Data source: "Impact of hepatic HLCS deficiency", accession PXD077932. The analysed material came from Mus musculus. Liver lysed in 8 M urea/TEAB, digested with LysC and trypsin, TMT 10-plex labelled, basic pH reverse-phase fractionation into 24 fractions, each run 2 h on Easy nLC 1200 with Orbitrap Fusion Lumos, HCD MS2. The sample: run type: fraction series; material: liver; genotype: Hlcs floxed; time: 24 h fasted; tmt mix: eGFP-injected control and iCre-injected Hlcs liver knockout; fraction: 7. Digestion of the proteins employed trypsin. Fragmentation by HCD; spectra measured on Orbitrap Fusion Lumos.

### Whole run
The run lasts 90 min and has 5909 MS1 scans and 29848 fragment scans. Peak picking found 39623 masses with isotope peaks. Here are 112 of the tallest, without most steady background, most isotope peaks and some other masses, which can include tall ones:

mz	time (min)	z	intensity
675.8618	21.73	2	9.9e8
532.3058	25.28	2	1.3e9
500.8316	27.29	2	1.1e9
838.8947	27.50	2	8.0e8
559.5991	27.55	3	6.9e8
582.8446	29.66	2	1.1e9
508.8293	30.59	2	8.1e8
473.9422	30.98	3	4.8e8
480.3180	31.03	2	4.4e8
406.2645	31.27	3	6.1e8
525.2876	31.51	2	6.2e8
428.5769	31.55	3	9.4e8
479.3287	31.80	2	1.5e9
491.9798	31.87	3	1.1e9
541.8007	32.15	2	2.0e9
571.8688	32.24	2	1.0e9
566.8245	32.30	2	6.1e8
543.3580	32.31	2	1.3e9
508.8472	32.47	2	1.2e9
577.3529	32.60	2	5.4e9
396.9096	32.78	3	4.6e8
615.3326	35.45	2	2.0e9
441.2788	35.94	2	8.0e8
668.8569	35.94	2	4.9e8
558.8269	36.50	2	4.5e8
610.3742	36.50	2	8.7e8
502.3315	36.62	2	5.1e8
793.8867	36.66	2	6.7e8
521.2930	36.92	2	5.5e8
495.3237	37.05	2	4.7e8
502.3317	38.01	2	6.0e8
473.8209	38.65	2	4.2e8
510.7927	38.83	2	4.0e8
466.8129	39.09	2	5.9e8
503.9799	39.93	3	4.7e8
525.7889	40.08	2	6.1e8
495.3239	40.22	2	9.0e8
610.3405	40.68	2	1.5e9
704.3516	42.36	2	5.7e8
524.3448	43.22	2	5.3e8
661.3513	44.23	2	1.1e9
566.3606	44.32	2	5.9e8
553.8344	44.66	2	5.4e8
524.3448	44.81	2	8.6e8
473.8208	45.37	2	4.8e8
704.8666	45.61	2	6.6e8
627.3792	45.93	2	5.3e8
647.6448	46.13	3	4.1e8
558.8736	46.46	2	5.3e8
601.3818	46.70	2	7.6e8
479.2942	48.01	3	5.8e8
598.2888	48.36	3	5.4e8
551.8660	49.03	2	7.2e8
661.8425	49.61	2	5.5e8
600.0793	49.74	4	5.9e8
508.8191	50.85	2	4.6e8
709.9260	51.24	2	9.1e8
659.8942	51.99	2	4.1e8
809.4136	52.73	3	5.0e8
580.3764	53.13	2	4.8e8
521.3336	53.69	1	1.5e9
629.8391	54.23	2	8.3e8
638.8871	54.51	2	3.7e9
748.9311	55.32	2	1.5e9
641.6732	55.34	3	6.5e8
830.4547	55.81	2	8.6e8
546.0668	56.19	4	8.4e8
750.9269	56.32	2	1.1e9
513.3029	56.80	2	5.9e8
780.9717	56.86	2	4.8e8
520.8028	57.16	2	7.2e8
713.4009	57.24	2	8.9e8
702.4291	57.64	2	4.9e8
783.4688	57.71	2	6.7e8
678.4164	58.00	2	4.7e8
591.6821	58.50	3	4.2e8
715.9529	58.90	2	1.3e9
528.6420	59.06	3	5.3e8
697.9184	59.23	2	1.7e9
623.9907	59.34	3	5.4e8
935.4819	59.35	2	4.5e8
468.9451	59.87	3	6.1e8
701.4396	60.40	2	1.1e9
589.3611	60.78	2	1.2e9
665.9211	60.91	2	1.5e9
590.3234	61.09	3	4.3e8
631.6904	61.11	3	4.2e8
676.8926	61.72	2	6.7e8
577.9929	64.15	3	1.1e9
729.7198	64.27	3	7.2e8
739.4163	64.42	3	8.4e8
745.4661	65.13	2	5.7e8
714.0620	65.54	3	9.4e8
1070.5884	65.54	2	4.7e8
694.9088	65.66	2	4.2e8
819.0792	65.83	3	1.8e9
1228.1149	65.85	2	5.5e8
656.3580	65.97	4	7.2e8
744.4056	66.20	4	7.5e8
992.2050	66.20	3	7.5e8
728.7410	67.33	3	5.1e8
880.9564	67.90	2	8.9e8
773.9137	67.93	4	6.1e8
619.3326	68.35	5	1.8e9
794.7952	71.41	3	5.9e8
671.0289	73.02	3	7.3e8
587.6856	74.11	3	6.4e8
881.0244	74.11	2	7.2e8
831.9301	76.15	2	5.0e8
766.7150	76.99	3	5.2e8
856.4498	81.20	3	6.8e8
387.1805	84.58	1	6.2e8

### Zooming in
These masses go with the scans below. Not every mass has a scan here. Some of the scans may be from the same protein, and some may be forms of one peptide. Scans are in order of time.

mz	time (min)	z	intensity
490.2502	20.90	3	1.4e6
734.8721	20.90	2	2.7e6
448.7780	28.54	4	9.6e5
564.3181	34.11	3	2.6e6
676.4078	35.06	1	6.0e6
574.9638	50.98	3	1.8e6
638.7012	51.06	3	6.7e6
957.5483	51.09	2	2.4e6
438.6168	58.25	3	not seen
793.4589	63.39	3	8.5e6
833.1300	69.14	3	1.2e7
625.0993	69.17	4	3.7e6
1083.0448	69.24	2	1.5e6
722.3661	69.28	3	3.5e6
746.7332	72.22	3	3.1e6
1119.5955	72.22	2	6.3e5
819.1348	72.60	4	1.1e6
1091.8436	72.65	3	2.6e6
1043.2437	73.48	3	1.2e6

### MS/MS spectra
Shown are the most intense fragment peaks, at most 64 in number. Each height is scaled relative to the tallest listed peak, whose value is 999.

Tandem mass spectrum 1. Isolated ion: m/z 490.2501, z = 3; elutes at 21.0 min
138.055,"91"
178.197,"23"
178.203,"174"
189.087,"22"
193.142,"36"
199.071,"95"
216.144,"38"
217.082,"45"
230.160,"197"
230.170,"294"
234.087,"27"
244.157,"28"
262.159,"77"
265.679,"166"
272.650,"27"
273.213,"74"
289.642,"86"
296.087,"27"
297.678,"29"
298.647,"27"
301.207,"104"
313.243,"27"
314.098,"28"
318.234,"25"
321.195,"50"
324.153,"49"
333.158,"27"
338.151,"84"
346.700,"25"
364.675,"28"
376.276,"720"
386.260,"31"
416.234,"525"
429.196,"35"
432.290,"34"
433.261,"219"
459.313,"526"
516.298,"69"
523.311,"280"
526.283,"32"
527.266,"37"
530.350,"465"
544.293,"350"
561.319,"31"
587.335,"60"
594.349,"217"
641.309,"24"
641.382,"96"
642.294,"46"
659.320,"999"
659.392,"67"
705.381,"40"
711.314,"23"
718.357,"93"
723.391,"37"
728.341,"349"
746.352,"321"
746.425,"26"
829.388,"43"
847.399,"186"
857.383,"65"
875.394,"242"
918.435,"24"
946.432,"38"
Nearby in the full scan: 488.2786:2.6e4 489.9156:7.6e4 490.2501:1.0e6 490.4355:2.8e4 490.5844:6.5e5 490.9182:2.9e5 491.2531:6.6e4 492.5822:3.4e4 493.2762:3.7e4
Annotated peaks: 376.276 -> y1, 523.311 -> y2, 262.159 -> y2++, 594.349 -> y3, 297.678 -> y3++, 723.391 -> y4, 301.207 -> b1, 416.234 -> b2, 544.293 -> b3, 659.320 -> b4, 746.352 -> b5, 875.394 -> b6, 946.432 -> b7, 459.313 -> y2-CH4SO, 230.160 -> y2-CH4SO++, 530.350 -> y3-CH4SO, 265.679 -> y3-CH4SO++, 659.392 -> y4-CH4SO, 705.381 -> y4-H2O, 746.425 -> y5-CH4SO, 526.283 -> b3-H2O, 641.309 -> b4-H2O, 642.294 -> b4-NH3, 728.341 -> b5-H2O, 857.383 -> b6-H2O, 273.213 -> a1, 516.298 -> a3, 718.357 -> a5, 847.399 -> a6, 918.435 -> a7, 189.087 -> int(SE-CO), 199.071 -> int(SE-H2O), 217.082 -> int(SE), 230.170 -> cleaved tag
Peptide: [+229.1629]-ADQDSEAM[+15.9949]K[+229.1629]
Posterior probability: 0.99
Other candidates: none close
Protein: Talin-1 (Tln1, P26039) (or a close relative)

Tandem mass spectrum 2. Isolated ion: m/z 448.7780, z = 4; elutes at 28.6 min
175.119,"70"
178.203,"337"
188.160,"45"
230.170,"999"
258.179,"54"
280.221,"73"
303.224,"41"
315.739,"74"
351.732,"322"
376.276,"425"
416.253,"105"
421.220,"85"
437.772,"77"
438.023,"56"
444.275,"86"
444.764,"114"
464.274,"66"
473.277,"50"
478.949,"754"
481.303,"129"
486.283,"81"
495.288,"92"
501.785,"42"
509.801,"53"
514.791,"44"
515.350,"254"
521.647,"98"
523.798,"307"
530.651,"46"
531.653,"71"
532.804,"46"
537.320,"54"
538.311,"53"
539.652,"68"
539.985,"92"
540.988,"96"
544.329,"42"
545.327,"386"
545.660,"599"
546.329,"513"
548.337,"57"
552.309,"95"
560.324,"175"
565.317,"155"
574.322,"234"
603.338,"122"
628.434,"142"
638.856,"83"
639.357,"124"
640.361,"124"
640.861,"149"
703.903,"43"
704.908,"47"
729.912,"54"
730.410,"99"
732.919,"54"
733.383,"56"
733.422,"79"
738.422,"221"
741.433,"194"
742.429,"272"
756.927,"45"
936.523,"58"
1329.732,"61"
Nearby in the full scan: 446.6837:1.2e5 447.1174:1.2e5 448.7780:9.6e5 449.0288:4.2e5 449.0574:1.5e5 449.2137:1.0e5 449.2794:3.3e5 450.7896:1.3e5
Annotated peaks: 376.276 -> y1, 481.303 -> y7++, 603.338 -> y9++, 351.732 -> b2++, 416.253 -> b3++, 444.764 -> b4++, 495.288 -> b5++, 523.798 -> b6++, 574.322 -> b7++, 515.350 -> y2-NH3, 258.179 -> y2-NH3++, 628.434 -> y3-NH3, 486.283 -> b5-H2O++, 514.791 -> b6-H2O++, 565.317 -> b7-H2O++, 444.275 -> parent-H2O++++, 230.170 -> cleaved tag
Peptide: [+229.1629]-K[+229.1629]DEGTGTLRK[+229.1629]
Posterior probability: 0.99
Other candidates: none close
Protein: Talin-1 (Tln1, P26039)

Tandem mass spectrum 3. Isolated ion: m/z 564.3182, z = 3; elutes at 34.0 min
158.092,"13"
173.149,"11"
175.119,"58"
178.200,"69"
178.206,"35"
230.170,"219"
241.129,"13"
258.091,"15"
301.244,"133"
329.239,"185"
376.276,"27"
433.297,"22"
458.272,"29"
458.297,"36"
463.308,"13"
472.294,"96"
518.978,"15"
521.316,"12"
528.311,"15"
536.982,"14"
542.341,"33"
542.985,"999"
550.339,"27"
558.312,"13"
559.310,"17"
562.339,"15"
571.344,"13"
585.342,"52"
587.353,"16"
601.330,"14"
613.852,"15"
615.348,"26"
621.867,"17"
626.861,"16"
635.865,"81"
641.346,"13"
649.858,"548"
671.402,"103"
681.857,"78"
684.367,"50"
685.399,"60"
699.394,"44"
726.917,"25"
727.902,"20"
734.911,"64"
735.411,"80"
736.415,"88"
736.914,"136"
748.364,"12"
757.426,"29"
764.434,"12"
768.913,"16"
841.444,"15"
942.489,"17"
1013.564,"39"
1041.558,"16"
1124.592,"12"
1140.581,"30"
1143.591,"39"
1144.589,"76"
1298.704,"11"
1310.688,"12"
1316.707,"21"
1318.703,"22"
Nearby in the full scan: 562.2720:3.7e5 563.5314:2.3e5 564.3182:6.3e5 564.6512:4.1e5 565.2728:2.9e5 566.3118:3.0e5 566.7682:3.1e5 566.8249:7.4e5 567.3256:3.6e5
Annotated peaks: 175.119 -> y1, 748.364 -> y6, 681.857 -> y9++, 329.239 -> b1, 472.294 -> b4++, 585.342 -> b6++, 635.865 -> b7++, 685.399 -> b8++, 158.092 -> y1-NH3, 458.272 -> y4-CH4SO, 684.367 -> y6-CH4SO, 1298.704 -> y9-CH4SO, 649.858 -> y9-CH4SO++, 626.861 -> b7-H2O++, 301.244 -> a1, 542.985 -> parent-CH4SO+++, 558.312 -> parent-H2O+++, 230.170 -> cleaved tag
Peptide: [+229.1629]-VPC[+57.0215]K[+229.1629]PETVM[+15.9949]R
Posterior probability: 0.99
Other candidates: none close
Protein: Serine beta-lactamase-like protein LACTB, mitochondrial (Lactb, Q9EP89)

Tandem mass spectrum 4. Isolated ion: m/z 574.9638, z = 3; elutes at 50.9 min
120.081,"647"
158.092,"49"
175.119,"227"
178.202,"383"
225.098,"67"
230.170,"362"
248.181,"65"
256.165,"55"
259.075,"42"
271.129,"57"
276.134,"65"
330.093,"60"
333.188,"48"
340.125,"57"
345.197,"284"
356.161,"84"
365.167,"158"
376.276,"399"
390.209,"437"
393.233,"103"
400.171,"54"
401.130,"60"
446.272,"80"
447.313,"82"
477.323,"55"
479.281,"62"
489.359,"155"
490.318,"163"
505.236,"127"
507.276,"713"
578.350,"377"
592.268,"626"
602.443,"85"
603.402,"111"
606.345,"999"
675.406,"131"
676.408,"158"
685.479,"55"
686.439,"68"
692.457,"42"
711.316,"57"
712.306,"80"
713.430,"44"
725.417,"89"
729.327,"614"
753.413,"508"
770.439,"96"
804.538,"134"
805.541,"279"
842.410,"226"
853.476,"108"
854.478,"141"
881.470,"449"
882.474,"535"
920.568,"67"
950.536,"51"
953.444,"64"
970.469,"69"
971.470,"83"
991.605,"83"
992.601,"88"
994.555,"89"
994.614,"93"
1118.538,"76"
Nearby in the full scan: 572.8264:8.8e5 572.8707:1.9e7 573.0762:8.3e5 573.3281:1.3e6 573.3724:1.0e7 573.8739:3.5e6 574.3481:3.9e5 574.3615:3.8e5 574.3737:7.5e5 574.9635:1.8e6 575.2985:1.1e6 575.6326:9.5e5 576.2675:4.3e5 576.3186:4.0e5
Annotated peaks: 175.119 -> y1, 390.209 -> y3, 505.236 -> y4, 592.268 -> y5, 729.327 -> y6, 365.167 -> y6++, 842.410 -> y7, 970.469 -> y8, 393.233 -> b1, 507.276 -> b2, 606.345 -> b3, 753.413 -> b4, 881.470 -> b5, 994.555 -> b6, 158.092 -> y1-NH3, 711.316 -> y6-H2O, 712.306 -> y6-NH3, 356.161 -> y6-H2O++, 953.444 -> y8-NH3, 479.281 -> a2, 578.350 -> a3, 725.417 -> a4, 853.476 -> a5, 225.098 -> int(HS), 276.134 -> int(FQ), 340.125 -> int(HSD), 120.081 -> immonium F, 230.170 -> cleaved tag, 971.470 -> y8 isotope
Peptide: [+229.1629]-YNVFQIHSDSQR
Posterior probability: 0.99
Other candidates: none close
Protein: SEC24 homolog D, COPII coat complex component (Sec24d, Q6NXL1)

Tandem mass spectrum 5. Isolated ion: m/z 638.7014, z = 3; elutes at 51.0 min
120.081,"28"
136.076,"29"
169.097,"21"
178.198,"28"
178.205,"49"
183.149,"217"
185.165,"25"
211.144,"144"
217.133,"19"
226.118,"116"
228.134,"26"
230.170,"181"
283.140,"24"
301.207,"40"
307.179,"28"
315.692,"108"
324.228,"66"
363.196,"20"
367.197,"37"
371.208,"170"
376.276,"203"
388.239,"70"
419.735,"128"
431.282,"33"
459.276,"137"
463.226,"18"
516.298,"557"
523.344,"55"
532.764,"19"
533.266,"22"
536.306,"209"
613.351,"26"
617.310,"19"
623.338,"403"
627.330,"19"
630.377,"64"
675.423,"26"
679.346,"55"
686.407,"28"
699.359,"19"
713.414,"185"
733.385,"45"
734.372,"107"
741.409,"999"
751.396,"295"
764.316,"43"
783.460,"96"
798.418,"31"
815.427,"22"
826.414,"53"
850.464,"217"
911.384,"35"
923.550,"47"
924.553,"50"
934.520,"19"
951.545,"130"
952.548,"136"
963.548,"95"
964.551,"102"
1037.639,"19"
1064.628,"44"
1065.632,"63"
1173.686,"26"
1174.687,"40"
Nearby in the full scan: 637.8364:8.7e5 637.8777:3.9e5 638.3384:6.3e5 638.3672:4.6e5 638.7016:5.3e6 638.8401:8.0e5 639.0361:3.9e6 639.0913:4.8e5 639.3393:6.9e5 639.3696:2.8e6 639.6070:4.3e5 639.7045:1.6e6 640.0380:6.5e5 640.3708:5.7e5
Annotated peaks: 376.276 -> y1, 536.306 -> y2, 623.338 -> y3, 751.396 -> y4, 850.464 -> y5, 963.548 -> y6, 1173.686 -> y8, 301.207 -> b1, 388.239 -> b2, 459.276 -> b3, 516.298 -> b4, 613.351 -> b5, 741.409 -> b6, 951.545 -> b8, 1064.628 -> b9, 733.385 -> y4-H2O, 734.372 -> y4-NH3, 367.197 -> y4-H2O++, 934.520 -> b8-NH3, 431.282 -> a3, 713.414 -> a6, 923.550 -> a8, 183.149 -> int(PL-CO), 211.144 -> int(PL), 226.118 -> int(PQ), 228.134 -> int(VQ), 283.140 -> int(GPQ), 324.228 -> int(PLL), 230.170 -> cleaved tag, 924.553 -> a8 isotope, 952.548 -> b8 isotope, 964.551 -> y6 isotope
Peptide: [+229.1629]-ASAGPQPLLVQSC[+57.0215]K[+229.1629]
Posterior probability: 0.99
Other candidates: none close
Protein: Talin-1 (Tln1, P26039)

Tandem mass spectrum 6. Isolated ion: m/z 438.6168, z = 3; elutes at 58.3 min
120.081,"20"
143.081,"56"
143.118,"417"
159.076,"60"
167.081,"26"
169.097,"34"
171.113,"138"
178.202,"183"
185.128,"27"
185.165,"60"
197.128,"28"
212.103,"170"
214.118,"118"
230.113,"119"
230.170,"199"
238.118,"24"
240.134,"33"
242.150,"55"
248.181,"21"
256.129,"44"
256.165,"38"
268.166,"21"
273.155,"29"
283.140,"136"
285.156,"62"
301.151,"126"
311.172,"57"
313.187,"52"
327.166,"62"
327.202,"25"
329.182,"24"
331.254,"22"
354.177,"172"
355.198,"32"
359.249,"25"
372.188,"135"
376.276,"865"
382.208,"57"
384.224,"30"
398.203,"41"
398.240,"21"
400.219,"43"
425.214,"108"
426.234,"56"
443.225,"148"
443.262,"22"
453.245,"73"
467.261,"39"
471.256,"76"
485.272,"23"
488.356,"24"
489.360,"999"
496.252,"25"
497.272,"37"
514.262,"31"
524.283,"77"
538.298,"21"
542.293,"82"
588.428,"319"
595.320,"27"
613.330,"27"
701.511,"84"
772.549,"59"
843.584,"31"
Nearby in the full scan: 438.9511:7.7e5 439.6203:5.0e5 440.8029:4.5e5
Annotated peaks: 376.276 -> y1, 489.360 -> y2, 588.428 -> y3, 701.511 -> y4, 772.549 -> y5, 843.584 -> y6, 171.113 -> b2, 242.150 -> b3, 329.182 -> b4, 400.219 -> b5, 471.256 -> b6, 542.293 -> b7, 613.330 -> b8, 359.249 -> y1-NH3, 311.172 -> b4-H2O, 382.208 -> b5-H2O, 453.245 -> b6-H2O, 524.283 -> b7-H2O, 595.320 -> b8-H2O, 143.118 -> a2, 443.262 -> a6, 143.081 -> int(AA), 159.076 -> int(AS), 185.128 -> int(AL), 212.103 -> int(ASA-H2O), 214.118 -> int(AAA), 230.113 -> int(ASA), 256.165 -> int(AAL), 285.156 -> int(AAAA), 301.151 -> int(ASAA), 327.202 -> int(AAAL), 230.170 -> cleaved tag
Peptide: AVASAAAALVLK[+229.1629]
Posterior probability: 0.99
Other candidates: none close
Protein: Talin-1 (Tln1, P26039)

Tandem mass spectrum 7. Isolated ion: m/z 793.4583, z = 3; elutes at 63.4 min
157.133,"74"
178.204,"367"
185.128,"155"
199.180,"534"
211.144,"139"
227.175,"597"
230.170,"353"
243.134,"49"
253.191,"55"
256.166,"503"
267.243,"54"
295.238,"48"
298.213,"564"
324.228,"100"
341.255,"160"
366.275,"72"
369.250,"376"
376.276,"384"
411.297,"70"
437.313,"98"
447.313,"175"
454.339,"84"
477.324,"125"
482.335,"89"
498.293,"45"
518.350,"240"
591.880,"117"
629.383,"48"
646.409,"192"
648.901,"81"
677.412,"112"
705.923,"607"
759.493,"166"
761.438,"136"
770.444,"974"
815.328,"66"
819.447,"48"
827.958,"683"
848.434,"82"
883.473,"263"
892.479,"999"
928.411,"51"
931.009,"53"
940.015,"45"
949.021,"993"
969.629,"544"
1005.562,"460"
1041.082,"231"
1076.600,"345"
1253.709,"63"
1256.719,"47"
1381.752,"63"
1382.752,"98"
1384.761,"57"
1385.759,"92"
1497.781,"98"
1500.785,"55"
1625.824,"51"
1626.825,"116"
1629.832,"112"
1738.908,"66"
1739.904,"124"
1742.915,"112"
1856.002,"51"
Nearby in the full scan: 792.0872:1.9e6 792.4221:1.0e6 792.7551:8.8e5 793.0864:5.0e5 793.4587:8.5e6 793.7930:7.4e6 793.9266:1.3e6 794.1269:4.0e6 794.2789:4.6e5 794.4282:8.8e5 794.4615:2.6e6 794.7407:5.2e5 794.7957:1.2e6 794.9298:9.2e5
Annotated peaks: 376.276 -> y1, 447.313 -> y2, 518.350 -> y3, 646.409 -> y4, 759.493 -> y5, 969.629 -> y7, 591.880 -> y9++, 648.901 -> y10++, 677.412 -> y11++, 705.923 -> y12++, 770.444 -> y13++, 827.958 -> y14++, 892.479 -> y15++, 949.021 -> y16++, 1005.562 -> y17++, 1041.082 -> y18++, 1076.600 -> y19++, 227.175 -> b2, 298.213 -> b3, 369.250 -> b4, 482.335 -> b5, 931.009 -> b18++, 629.383 -> y4-NH3, 761.438 -> y13-H2O++, 819.447 -> y14-NH3++, 883.473 -> y15-H2O++, 940.015 -> y16-H2O++, 199.180 -> a2, 341.255 -> a4, 454.339 -> a5, 157.133 -> int(LA-CO), 185.128 -> int(LA), 211.144 -> int(PL), 243.134 -> int(LE), 256.166 -> int(LAA), 324.228 -> int(PLL), 230.170 -> cleaved tag
Peptide: LLAALLEDEGGNGRPLLQAAK[+229.1629]
Posterior probability: 0.99
Other candidates: none close
Protein: Talin-1 (Tln1, P26039)

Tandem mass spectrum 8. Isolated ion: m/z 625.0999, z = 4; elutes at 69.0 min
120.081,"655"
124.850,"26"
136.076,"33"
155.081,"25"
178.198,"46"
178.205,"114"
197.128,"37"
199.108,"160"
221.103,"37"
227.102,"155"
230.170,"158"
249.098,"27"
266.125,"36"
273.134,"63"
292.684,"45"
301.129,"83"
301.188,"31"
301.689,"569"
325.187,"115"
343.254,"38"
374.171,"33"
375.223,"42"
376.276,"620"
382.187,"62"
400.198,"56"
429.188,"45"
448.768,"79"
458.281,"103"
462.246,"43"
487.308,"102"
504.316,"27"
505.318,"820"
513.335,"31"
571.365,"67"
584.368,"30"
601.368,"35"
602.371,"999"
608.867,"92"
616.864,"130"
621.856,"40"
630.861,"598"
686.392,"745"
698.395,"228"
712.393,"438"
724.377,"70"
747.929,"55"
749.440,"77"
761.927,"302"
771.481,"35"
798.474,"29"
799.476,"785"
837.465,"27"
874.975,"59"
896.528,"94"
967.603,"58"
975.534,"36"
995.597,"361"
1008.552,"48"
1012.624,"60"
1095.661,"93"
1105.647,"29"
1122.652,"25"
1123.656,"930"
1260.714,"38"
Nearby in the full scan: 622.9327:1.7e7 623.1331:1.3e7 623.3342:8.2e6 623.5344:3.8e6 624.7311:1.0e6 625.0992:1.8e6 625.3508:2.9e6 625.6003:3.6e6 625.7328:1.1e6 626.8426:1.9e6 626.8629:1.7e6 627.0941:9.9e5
Annotated peaks: 376.276 -> y1, 505.318 -> y2, 602.371 -> y3, 301.689 -> y3++, 749.440 -> y4, 375.223 -> y4++, 975.534 -> y6, 343.254 -> b1, 458.281 -> b2, 571.365 -> b3, 686.392 -> b4, 799.476 -> b5, 896.528 -> b6, 995.597 -> b7, 1123.656 -> b8, 1260.714 -> b9, 630.861 -> b9++, 712.393 -> b10++, 761.927 -> b11++, 874.975 -> b13++, 487.308 -> y2-H2O, 292.684 -> y3-H2O++, 1105.647 -> b8-H2O, 621.856 -> b9-H2O++, 771.481 -> a5, 967.603 -> a7, 1095.661 -> a8, 197.128 -> int(PV), 199.108 -> int(PE-CO), 227.102 -> int(PE), 266.125 -> int(QH), 273.134 -> int(HY-CO), 301.129 -> int(HY), 325.187 -> int(PVQ), 374.171 -> int(PEF), 400.198 -> int(HYV), 429.188 -> int(QHY), 462.246 -> int(PVQH), 724.377 -> int(PVQHYV), 120.081 -> immonium F, 136.076 -> immonium Y, 230.170 -> cleaved tag
Peptide: [+229.1629]-LDLDLPVQHYVPEFPEK[+229.1629]
Posterior probability: 0.99
Other candidates: none close
Protein: Serine beta-lactamase-like protein LACTB, mitochondrial (Lactb, Q9EP89)

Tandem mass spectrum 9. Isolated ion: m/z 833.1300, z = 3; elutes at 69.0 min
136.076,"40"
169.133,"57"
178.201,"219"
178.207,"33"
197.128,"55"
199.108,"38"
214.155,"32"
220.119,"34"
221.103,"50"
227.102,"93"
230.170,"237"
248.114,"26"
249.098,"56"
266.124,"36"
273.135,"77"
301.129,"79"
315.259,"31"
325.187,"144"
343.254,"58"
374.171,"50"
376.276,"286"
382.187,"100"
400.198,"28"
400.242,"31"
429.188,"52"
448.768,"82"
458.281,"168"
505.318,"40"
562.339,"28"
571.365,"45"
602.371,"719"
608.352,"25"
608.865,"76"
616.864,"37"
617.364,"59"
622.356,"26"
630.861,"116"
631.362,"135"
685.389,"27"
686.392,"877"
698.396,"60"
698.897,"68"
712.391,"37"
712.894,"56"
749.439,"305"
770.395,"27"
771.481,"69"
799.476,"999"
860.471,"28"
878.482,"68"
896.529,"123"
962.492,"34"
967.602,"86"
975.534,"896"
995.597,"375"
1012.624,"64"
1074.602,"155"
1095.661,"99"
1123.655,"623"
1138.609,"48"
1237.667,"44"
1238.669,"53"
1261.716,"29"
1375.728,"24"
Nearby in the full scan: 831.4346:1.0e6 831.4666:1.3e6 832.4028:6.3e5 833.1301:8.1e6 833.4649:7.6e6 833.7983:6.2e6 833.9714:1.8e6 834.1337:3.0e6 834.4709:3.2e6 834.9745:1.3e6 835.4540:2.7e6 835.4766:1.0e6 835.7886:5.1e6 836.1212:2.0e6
The same neutral mass as scan 8, in a different charge state and at about the same time. Shared peaks include scan 8's b8, b9++, b10++, y1, y2, y3, y4 and y6.
Annotated peaks: 376.276 -> y1, 505.318 -> y2, 602.371 -> y3, 749.439 -> y4, 878.482 -> y5, 975.534 -> y6, 1074.602 -> y7, 1237.667 -> y8, 343.254 -> b1, 458.281 -> b2, 571.365 -> b3, 686.392 -> b4, 799.476 -> b5, 896.529 -> b6, 995.597 -> b7, 1123.655 -> b8, 630.861 -> b9++, 712.391 -> b10++, 860.471 -> y5-H2O, 315.259 -> a1, 771.481 -> a5, 967.602 -> a7, 1095.661 -> a8, 169.133 -> int(PV-CO), 197.128 -> int(PV), 199.108 -> int(PE-CO), 227.102 -> int(PE), 266.124 -> int(QH), 273.135 -> int(HY-CO), 301.129 -> int(HY), 325.187 -> int(PVQ), 374.171 -> int(PEF), 400.198 -> int(HYV), 429.188 -> int(QHY), 136.076 -> immonium Y, 230.170 -> cleaved tag, 631.362 -> b9++ isotope, 712.894 -> b10++ isotope, 1238.669 -> y8 isotope
Peptide: [+229.1629]-LDLDLPVQHYVPEFPEK[+229.1629]
Posterior probability: 0.99
Other candidates: none close
Protein: Serine beta-lactamase-like protein LACTB, mitochondrial (Lactb, Q9EP89)

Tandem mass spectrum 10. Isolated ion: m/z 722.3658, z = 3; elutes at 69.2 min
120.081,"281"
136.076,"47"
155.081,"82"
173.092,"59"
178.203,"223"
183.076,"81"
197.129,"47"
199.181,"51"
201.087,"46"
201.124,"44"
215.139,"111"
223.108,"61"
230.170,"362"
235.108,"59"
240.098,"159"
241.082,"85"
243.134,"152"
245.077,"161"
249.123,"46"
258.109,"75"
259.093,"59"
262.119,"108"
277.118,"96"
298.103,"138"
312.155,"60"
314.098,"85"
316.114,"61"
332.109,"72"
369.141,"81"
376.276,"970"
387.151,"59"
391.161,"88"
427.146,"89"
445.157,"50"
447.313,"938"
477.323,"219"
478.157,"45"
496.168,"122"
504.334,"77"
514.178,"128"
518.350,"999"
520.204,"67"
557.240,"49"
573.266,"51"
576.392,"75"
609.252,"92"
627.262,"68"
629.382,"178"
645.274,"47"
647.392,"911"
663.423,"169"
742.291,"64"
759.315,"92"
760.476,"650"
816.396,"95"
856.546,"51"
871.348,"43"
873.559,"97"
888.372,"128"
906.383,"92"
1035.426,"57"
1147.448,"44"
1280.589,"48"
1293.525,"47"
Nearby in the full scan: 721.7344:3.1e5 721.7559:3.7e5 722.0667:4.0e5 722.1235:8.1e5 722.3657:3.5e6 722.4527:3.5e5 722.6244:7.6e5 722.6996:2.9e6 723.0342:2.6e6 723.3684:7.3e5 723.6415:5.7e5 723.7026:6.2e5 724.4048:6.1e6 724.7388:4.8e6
Annotated peaks: 376.276 -> y1, 447.313 -> y2, 518.350 -> y3, 647.392 -> y4, 760.476 -> y5, 873.559 -> y6, 201.087 -> b2, 316.114 -> b3, 445.157 -> b4, 645.274 -> b6, 759.315 -> b7, 906.383 -> b8, 1035.426 -> b9, 629.382 -> y4-H2O, 183.076 -> b2-H2O, 298.103 -> b3-H2O, 427.146 -> b4-H2O, 514.178 -> b5-H2O, 627.262 -> b6-H2O, 742.291 -> b7-NH3, 888.372 -> b8-H2O, 1147.448 -> b10-NH3, 173.092 -> a2, 201.124 -> int(SL), 215.139 -> int(LE-CO), 240.098 -> int(EQ-H2O), 241.082 -> int(EE-H2O), 243.134 -> int(LE), 245.077 -> int(DE), 249.123 -> int(FE-CO), 258.109 -> int(EQ), 259.093 -> int(EE), 262.119 -> int(NF), 277.118 -> int(FE), 314.098 -> int(DES-H2O), 332.109 -> int(DES), 369.141 -> int(EEQ-H2O), 387.151 -> int(EEQ), 391.161 -> int(NFE), 520.204 -> int(NFEE), 120.081 -> immonium F, 230.170 -> cleaved tag
Peptide: EADESLNFEEQILEAAK[+229.1629]
Posterior probability: 0.99
Other candidates: none close
Protein: Talin-1 (Tln1, P26039)

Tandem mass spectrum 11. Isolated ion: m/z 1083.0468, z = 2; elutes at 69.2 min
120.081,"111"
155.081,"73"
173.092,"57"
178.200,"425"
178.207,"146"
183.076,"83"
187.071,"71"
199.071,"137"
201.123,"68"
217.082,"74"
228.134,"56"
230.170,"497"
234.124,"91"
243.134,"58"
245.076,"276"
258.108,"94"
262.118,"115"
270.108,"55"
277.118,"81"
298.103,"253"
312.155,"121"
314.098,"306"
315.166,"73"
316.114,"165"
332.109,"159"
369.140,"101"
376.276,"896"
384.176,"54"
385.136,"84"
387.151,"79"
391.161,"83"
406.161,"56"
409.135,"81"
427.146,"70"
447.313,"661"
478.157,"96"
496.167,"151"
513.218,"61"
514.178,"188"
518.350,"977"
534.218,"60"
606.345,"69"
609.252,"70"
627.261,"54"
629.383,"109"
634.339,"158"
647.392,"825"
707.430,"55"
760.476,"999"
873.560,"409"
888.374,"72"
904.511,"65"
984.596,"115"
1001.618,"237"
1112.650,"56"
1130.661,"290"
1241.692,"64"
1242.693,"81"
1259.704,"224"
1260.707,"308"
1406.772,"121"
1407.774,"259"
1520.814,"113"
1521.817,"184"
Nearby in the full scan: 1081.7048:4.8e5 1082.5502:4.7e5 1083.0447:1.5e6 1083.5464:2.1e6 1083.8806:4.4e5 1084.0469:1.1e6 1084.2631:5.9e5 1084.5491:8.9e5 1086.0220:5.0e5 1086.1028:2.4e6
The same neutral mass as scan 10, at another charge and at about the same time. Recurring here: scan 10's b3, y1, y2, y3, y4, y5 and y6.
Annotated peaks: 376.276 -> y1, 447.313 -> y2, 518.350 -> y3, 647.392 -> y4, 760.476 -> y5, 873.560 -> y6, 1001.618 -> y7, 1130.661 -> y8, 1259.704 -> y9, 1406.772 -> y10, 1520.814 -> y11, 316.114 -> b3, 629.383 -> y4-H2O, 984.596 -> y7-NH3, 1112.650 -> y8-H2O, 1241.692 -> y9-H2O, 183.076 -> b2-H2O, 298.103 -> b3-H2O, 427.146 -> b4-H2O, 514.178 -> b5-H2O, 627.261 -> b6-H2O, 888.374 -> b8-H2O, 173.092 -> a2, 187.071 -> int(AD), 199.071 -> int(ES-H2O), 201.123 -> int(SL), 217.082 -> int(ES), 228.134 -> int(LN), 234.124 -> int(NF-CO), 243.134 -> int(LE), 245.076 -> int(DE), 258.108 -> int(EQ), 262.118 -> int(NF), 277.118 -> int(FE), 314.098 -> int(DES-H2O), 315.166 -> int(SLN), 332.109 -> int(DES), 369.140 -> int(EEQ-H2O), 387.151 -> int(EEQ), 391.161 -> int(NFE), 406.161 -> int(FEE), 534.218 -> int(FEEQ), 120.081 -> immonium F, 230.170 -> cleaved tag, 1242.693 -> y9-H2O isotope, 1260.707 -> y9 isotope, 1521.817 -> y11 isotope
Peptide: EADESLNFEEQILEAAK[+229.1629]
Posterior probability: 0.99
Other candidates: none close
Protein: Talin-1 (Tln1, P26039)

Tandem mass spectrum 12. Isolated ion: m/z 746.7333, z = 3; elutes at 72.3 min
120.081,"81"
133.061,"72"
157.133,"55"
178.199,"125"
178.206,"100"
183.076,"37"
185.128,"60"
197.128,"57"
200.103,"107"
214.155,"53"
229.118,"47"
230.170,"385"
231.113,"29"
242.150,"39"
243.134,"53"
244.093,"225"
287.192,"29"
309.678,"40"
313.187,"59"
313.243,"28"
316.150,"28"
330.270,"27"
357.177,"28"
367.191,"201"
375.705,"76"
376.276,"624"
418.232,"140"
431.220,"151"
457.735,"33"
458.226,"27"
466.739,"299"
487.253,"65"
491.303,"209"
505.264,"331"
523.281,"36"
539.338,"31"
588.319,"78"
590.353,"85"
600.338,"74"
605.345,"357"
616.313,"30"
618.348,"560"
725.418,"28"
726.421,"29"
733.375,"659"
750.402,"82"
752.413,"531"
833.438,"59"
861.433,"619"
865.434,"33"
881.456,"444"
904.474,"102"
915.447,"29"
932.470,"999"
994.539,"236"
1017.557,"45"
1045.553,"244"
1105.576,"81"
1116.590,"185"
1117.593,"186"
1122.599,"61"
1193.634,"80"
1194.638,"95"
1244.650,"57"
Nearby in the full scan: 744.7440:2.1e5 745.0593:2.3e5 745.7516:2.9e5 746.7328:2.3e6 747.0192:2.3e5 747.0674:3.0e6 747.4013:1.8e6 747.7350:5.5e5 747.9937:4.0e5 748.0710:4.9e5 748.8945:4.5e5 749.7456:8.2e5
Annotated peaks: 376.276 -> y1, 491.303 -> y2, 605.345 -> y3, 752.413 -> y4, 881.456 -> y5, 994.539 -> y6, 1122.599 -> y7, 1193.634 -> y8, 287.192 -> b1, 418.232 -> b2, 505.264 -> b3, 618.348 -> b4, 733.375 -> b5, 861.433 -> b6, 932.470 -> b7, 1045.553 -> b8, 1116.590 -> b9, 1244.650 -> b10, 588.319 -> y3-NH3, 1105.576 -> y7-NH3, 487.253 -> b3-H2O, 600.338 -> b4-H2O, 915.447 -> b7-NH3, 590.353 -> a4, 833.438 -> a6, 904.474 -> a7, 1017.557 -> a8, 157.133 -> int(AL-CO), 185.128 -> int(AL), 200.103 -> int(QA), 214.155 -> int(QL-CO), 229.118 -> int(ID), 242.150 -> int(QL), 243.134 -> int(LE), 244.093 -> int(DQ), 313.187 -> int(QAL), 316.150 -> int(SID), 357.177 -> int(IDQ), 120.081 -> immonium F, 230.170 -> cleaved tag, 1117.593 -> b9 isotope, 1194.638 -> y8 isotope
Peptide: [+229.1629]-GMSIDQALAQLEFNDK[+229.1629]
Posterior probability: 0.99
Other candidates: none close
Protein: Large ribosomal subunit protein uL22m (Mrpl22, Q8BU88)

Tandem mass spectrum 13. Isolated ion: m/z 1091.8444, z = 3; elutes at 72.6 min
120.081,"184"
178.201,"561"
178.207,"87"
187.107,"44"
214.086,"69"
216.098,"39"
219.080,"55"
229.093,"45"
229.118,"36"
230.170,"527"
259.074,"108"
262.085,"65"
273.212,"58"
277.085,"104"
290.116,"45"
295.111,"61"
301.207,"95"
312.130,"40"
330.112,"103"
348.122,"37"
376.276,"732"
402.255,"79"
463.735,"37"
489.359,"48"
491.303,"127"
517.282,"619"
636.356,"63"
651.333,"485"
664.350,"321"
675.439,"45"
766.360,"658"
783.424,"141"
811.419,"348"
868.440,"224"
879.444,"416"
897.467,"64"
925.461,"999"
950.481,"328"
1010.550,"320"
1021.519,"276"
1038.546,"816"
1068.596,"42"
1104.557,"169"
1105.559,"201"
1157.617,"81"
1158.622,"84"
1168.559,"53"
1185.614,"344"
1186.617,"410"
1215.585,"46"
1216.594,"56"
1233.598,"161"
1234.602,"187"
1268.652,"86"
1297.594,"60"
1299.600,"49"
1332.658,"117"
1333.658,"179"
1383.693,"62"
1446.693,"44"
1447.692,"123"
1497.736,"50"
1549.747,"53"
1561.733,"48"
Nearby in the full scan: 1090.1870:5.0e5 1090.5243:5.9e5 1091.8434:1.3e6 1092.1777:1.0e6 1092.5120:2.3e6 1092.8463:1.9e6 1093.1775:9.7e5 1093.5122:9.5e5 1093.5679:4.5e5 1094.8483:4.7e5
Annotated peaks: 376.276 -> y1, 491.303 -> y2, 651.333 -> y3, 766.360 -> y4, 879.444 -> y5, 950.481 -> y6, 1021.519 -> y7, 1168.559 -> y8, 1297.594 -> y9, 301.207 -> b1, 402.255 -> b2, 517.282 -> b3, 664.350 -> b4, 811.419 -> b5, 868.440 -> b6, 925.461 -> b7, 1038.546 -> b8, 1185.614 -> b9, 1332.658 -> b10, 1446.693 -> b11, 1104.557 -> y8-CH4SO, 1233.598 -> y9-CH4SO, 1447.692 -> y11-CH4SO, 1268.652 -> b10-CH4SO, 273.212 -> a1, 636.356 -> a4, 783.424 -> a5, 897.467 -> a7, 1010.550 -> a8, 1157.617 -> a9, 216.098 -> int(NT), 219.080 -> int(M[+15.9949]A), 229.093 -> int(NN), 229.118 -> int(VE), 259.074 -> int(EM[+15.9949]-H2O), 262.085 -> int(M[+15.9949]N), 277.085 -> int(EM[+15.9949]), 290.116 -> int(M[+15.9949]AA), 295.111 -> int(FM[+15.9949]), 330.112 -> int(EM[+15.9949]A-H2O), 348.122 -> int(EM[+15.9949]A), 120.081 -> immonium F, 230.170 -> cleaved tag, 1105.559 -> y8-CH4SO isotope, 1158.622 -> a9 isotope, 1186.617 -> b9 isotope, 1234.602 -> y9-CH4SO isotope, 1333.658 -> b10 isotope
Peptide: [+229.1629]-ATDFFGGIFM[+15.9949]NNTTDVEM[+15.9949]AAIDC[+57.0215]DK[+229.1629]
Posterior probability: 0.99
Other candidates: none close
Protein: SEC24 homolog D, COPII coat complex component (Sec24d, Q6NXL1)

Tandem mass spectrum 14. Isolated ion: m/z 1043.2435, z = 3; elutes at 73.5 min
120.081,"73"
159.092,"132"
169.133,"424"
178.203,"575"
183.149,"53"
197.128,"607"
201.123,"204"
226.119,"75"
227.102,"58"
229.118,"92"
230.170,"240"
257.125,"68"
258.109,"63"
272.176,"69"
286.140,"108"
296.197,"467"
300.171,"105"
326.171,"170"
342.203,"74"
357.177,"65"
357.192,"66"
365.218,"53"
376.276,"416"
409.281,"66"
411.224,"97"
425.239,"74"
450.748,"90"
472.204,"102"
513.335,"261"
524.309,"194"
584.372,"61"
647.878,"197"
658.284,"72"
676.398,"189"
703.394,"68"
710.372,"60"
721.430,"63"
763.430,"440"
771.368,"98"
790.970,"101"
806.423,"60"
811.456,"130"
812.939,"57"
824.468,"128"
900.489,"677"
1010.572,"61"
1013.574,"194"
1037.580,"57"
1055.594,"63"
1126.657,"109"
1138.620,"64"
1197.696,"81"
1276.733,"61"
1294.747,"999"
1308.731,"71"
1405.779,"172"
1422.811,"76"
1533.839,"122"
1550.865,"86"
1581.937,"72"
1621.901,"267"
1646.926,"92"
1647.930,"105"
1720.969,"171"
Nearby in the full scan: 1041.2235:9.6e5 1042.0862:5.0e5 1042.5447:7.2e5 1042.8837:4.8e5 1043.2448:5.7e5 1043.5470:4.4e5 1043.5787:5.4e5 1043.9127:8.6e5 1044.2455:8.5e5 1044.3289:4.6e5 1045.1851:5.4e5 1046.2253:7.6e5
Annotated peaks: 376.276 -> y1, 513.335 -> y2, 676.398 -> y3, 763.430 -> y4, 900.489 -> y5, 450.748 -> y5++, 1013.574 -> y6, 1126.657 -> y7, 1197.696 -> y8, 1294.747 -> y9, 647.878 -> y9++, 1422.811 -> y10, 1550.865 -> y11, 1621.901 -> y12, 811.456 -> y12++, 1720.969 -> y13, 1010.572 -> y15++, 229.118 -> b2, 326.171 -> b3, 425.239 -> b4, 524.309 -> b5, 1276.733 -> y9-H2O, 1405.779 -> y10-NH3, 703.394 -> y10-NH3++, 1533.839 -> y11-NH3, 201.123 -> a2, 169.133 -> int(PV-CO), 197.128 -> int(PV), 226.119 -> int(QP), 257.125 -> int(QQ), 272.176 -> int(LW-CO), 286.140 -> int(DGL), 296.197 -> int(PVV), 300.171 -> int(LW), 357.177 -> int(ADGL), 357.192 -> int(GLW), 409.281 -> int(IPVV), 159.092 -> immonium W, 230.170 -> cleaved tag
Peptide: DIPVVIDADGLWLVAQQPALIHSYHK[+229.1629]
Posterior probability: 0.99
Other candidates: none close
Protein: ATP-dependent (S)-NAD(P)H-hydrate dehydratase (Naxd, Q9CZ42)

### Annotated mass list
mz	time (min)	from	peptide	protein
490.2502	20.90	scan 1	[+229.1629]-ADQDSEAM[+15.9949]K[+229.1629]	Tln1 (or a close relative)
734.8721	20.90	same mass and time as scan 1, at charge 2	[+229.1629]-ADQDSEAM[+15.9949]K[+229.1629]	Tln1 (or a close relative)
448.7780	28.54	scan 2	[+229.1629]-K[+229.1629]DEGTGTLRK[+229.1629]	Tln1
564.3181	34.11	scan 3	[+229.1629]-VPC[+57.0215]K[+229.1629]PETVM[+15.9949]R	Lactb
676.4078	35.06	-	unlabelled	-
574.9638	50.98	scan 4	[+229.1629]-YNVFQIHSDSQR	Sec24d
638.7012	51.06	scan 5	[+229.1629]-ASAGPQPLLVQSC[+57.0215]K[+229.1629]	Tln1
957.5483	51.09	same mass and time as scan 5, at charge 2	[+229.1629]-ASAGPQPLLVQSC[+57.0215]K[+229.1629]	Tln1
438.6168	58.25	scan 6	AVASAAAALVLK[+229.1629]	Tln1
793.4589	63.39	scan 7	LLAALLEDEGGNGRPLLQAAK[+229.1629]	Tln1
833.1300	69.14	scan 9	[+229.1629]-LDLDLPVQHYVPEFPEK[+229.1629]	Lactb
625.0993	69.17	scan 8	[+229.1629]-LDLDLPVQHYVPEFPEK[+229.1629]	Lactb
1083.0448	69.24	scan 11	EADESLNFEEQILEAAK[+229.1629]	Tln1
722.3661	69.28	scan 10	EADESLNFEEQILEAAK[+229.1629]	Tln1
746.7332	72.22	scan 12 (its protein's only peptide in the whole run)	[+229.1629]-GMSIDQALAQLEFNDK[+229.1629]	Mrpl22 (rests on one peptide)
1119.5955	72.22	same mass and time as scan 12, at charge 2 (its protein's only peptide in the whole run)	[+229.1629]-GMSIDQALAQLEFNDK[+229.1629]	Mrpl22 (rests on one peptide)
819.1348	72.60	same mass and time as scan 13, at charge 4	[+229.1629]-ATDFFGGIFM[+15.9949]NNTTDVEM[+15.9949]AAIDC[+57.0215]DK[+229.1629]	Sec24d
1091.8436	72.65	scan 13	[+229.1629]-ATDFFGGIFM[+15.9949]NNTTDVEM[+15.9949]AAIDC[+57.0215]DK[+229.1629]	Sec24d
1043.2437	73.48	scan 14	DIPVVIDADGLWLVAQQPALIHSYHK[+229.1629]	Naxd

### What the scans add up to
- Scans 1, 2, 5, 6, 7, 10 and 11: 6 peptides of Talin-1 (Tln1, P26039). These scans cover residues 138-147, 593-613, 674-685, 944-957, 2334-2350 and 2446-2454 of its 2541 residues. 1 of the peptides could also come from a close relative.
- Scans 3, 8 and 9: 2 peptides of Serine beta-lactamase-like protein LACTB, mitochondrial (Lactb, Q9EP89). These scans cover residues 150-159 and 181-197 of its 551 residues.
- Scans 4 and 13: 2 peptides of SEC24 homolog D, COPII coat complex component (Sec24d, Q6NXL1). These scans cover residues 661-672 and 701-725 of its 1032 residues.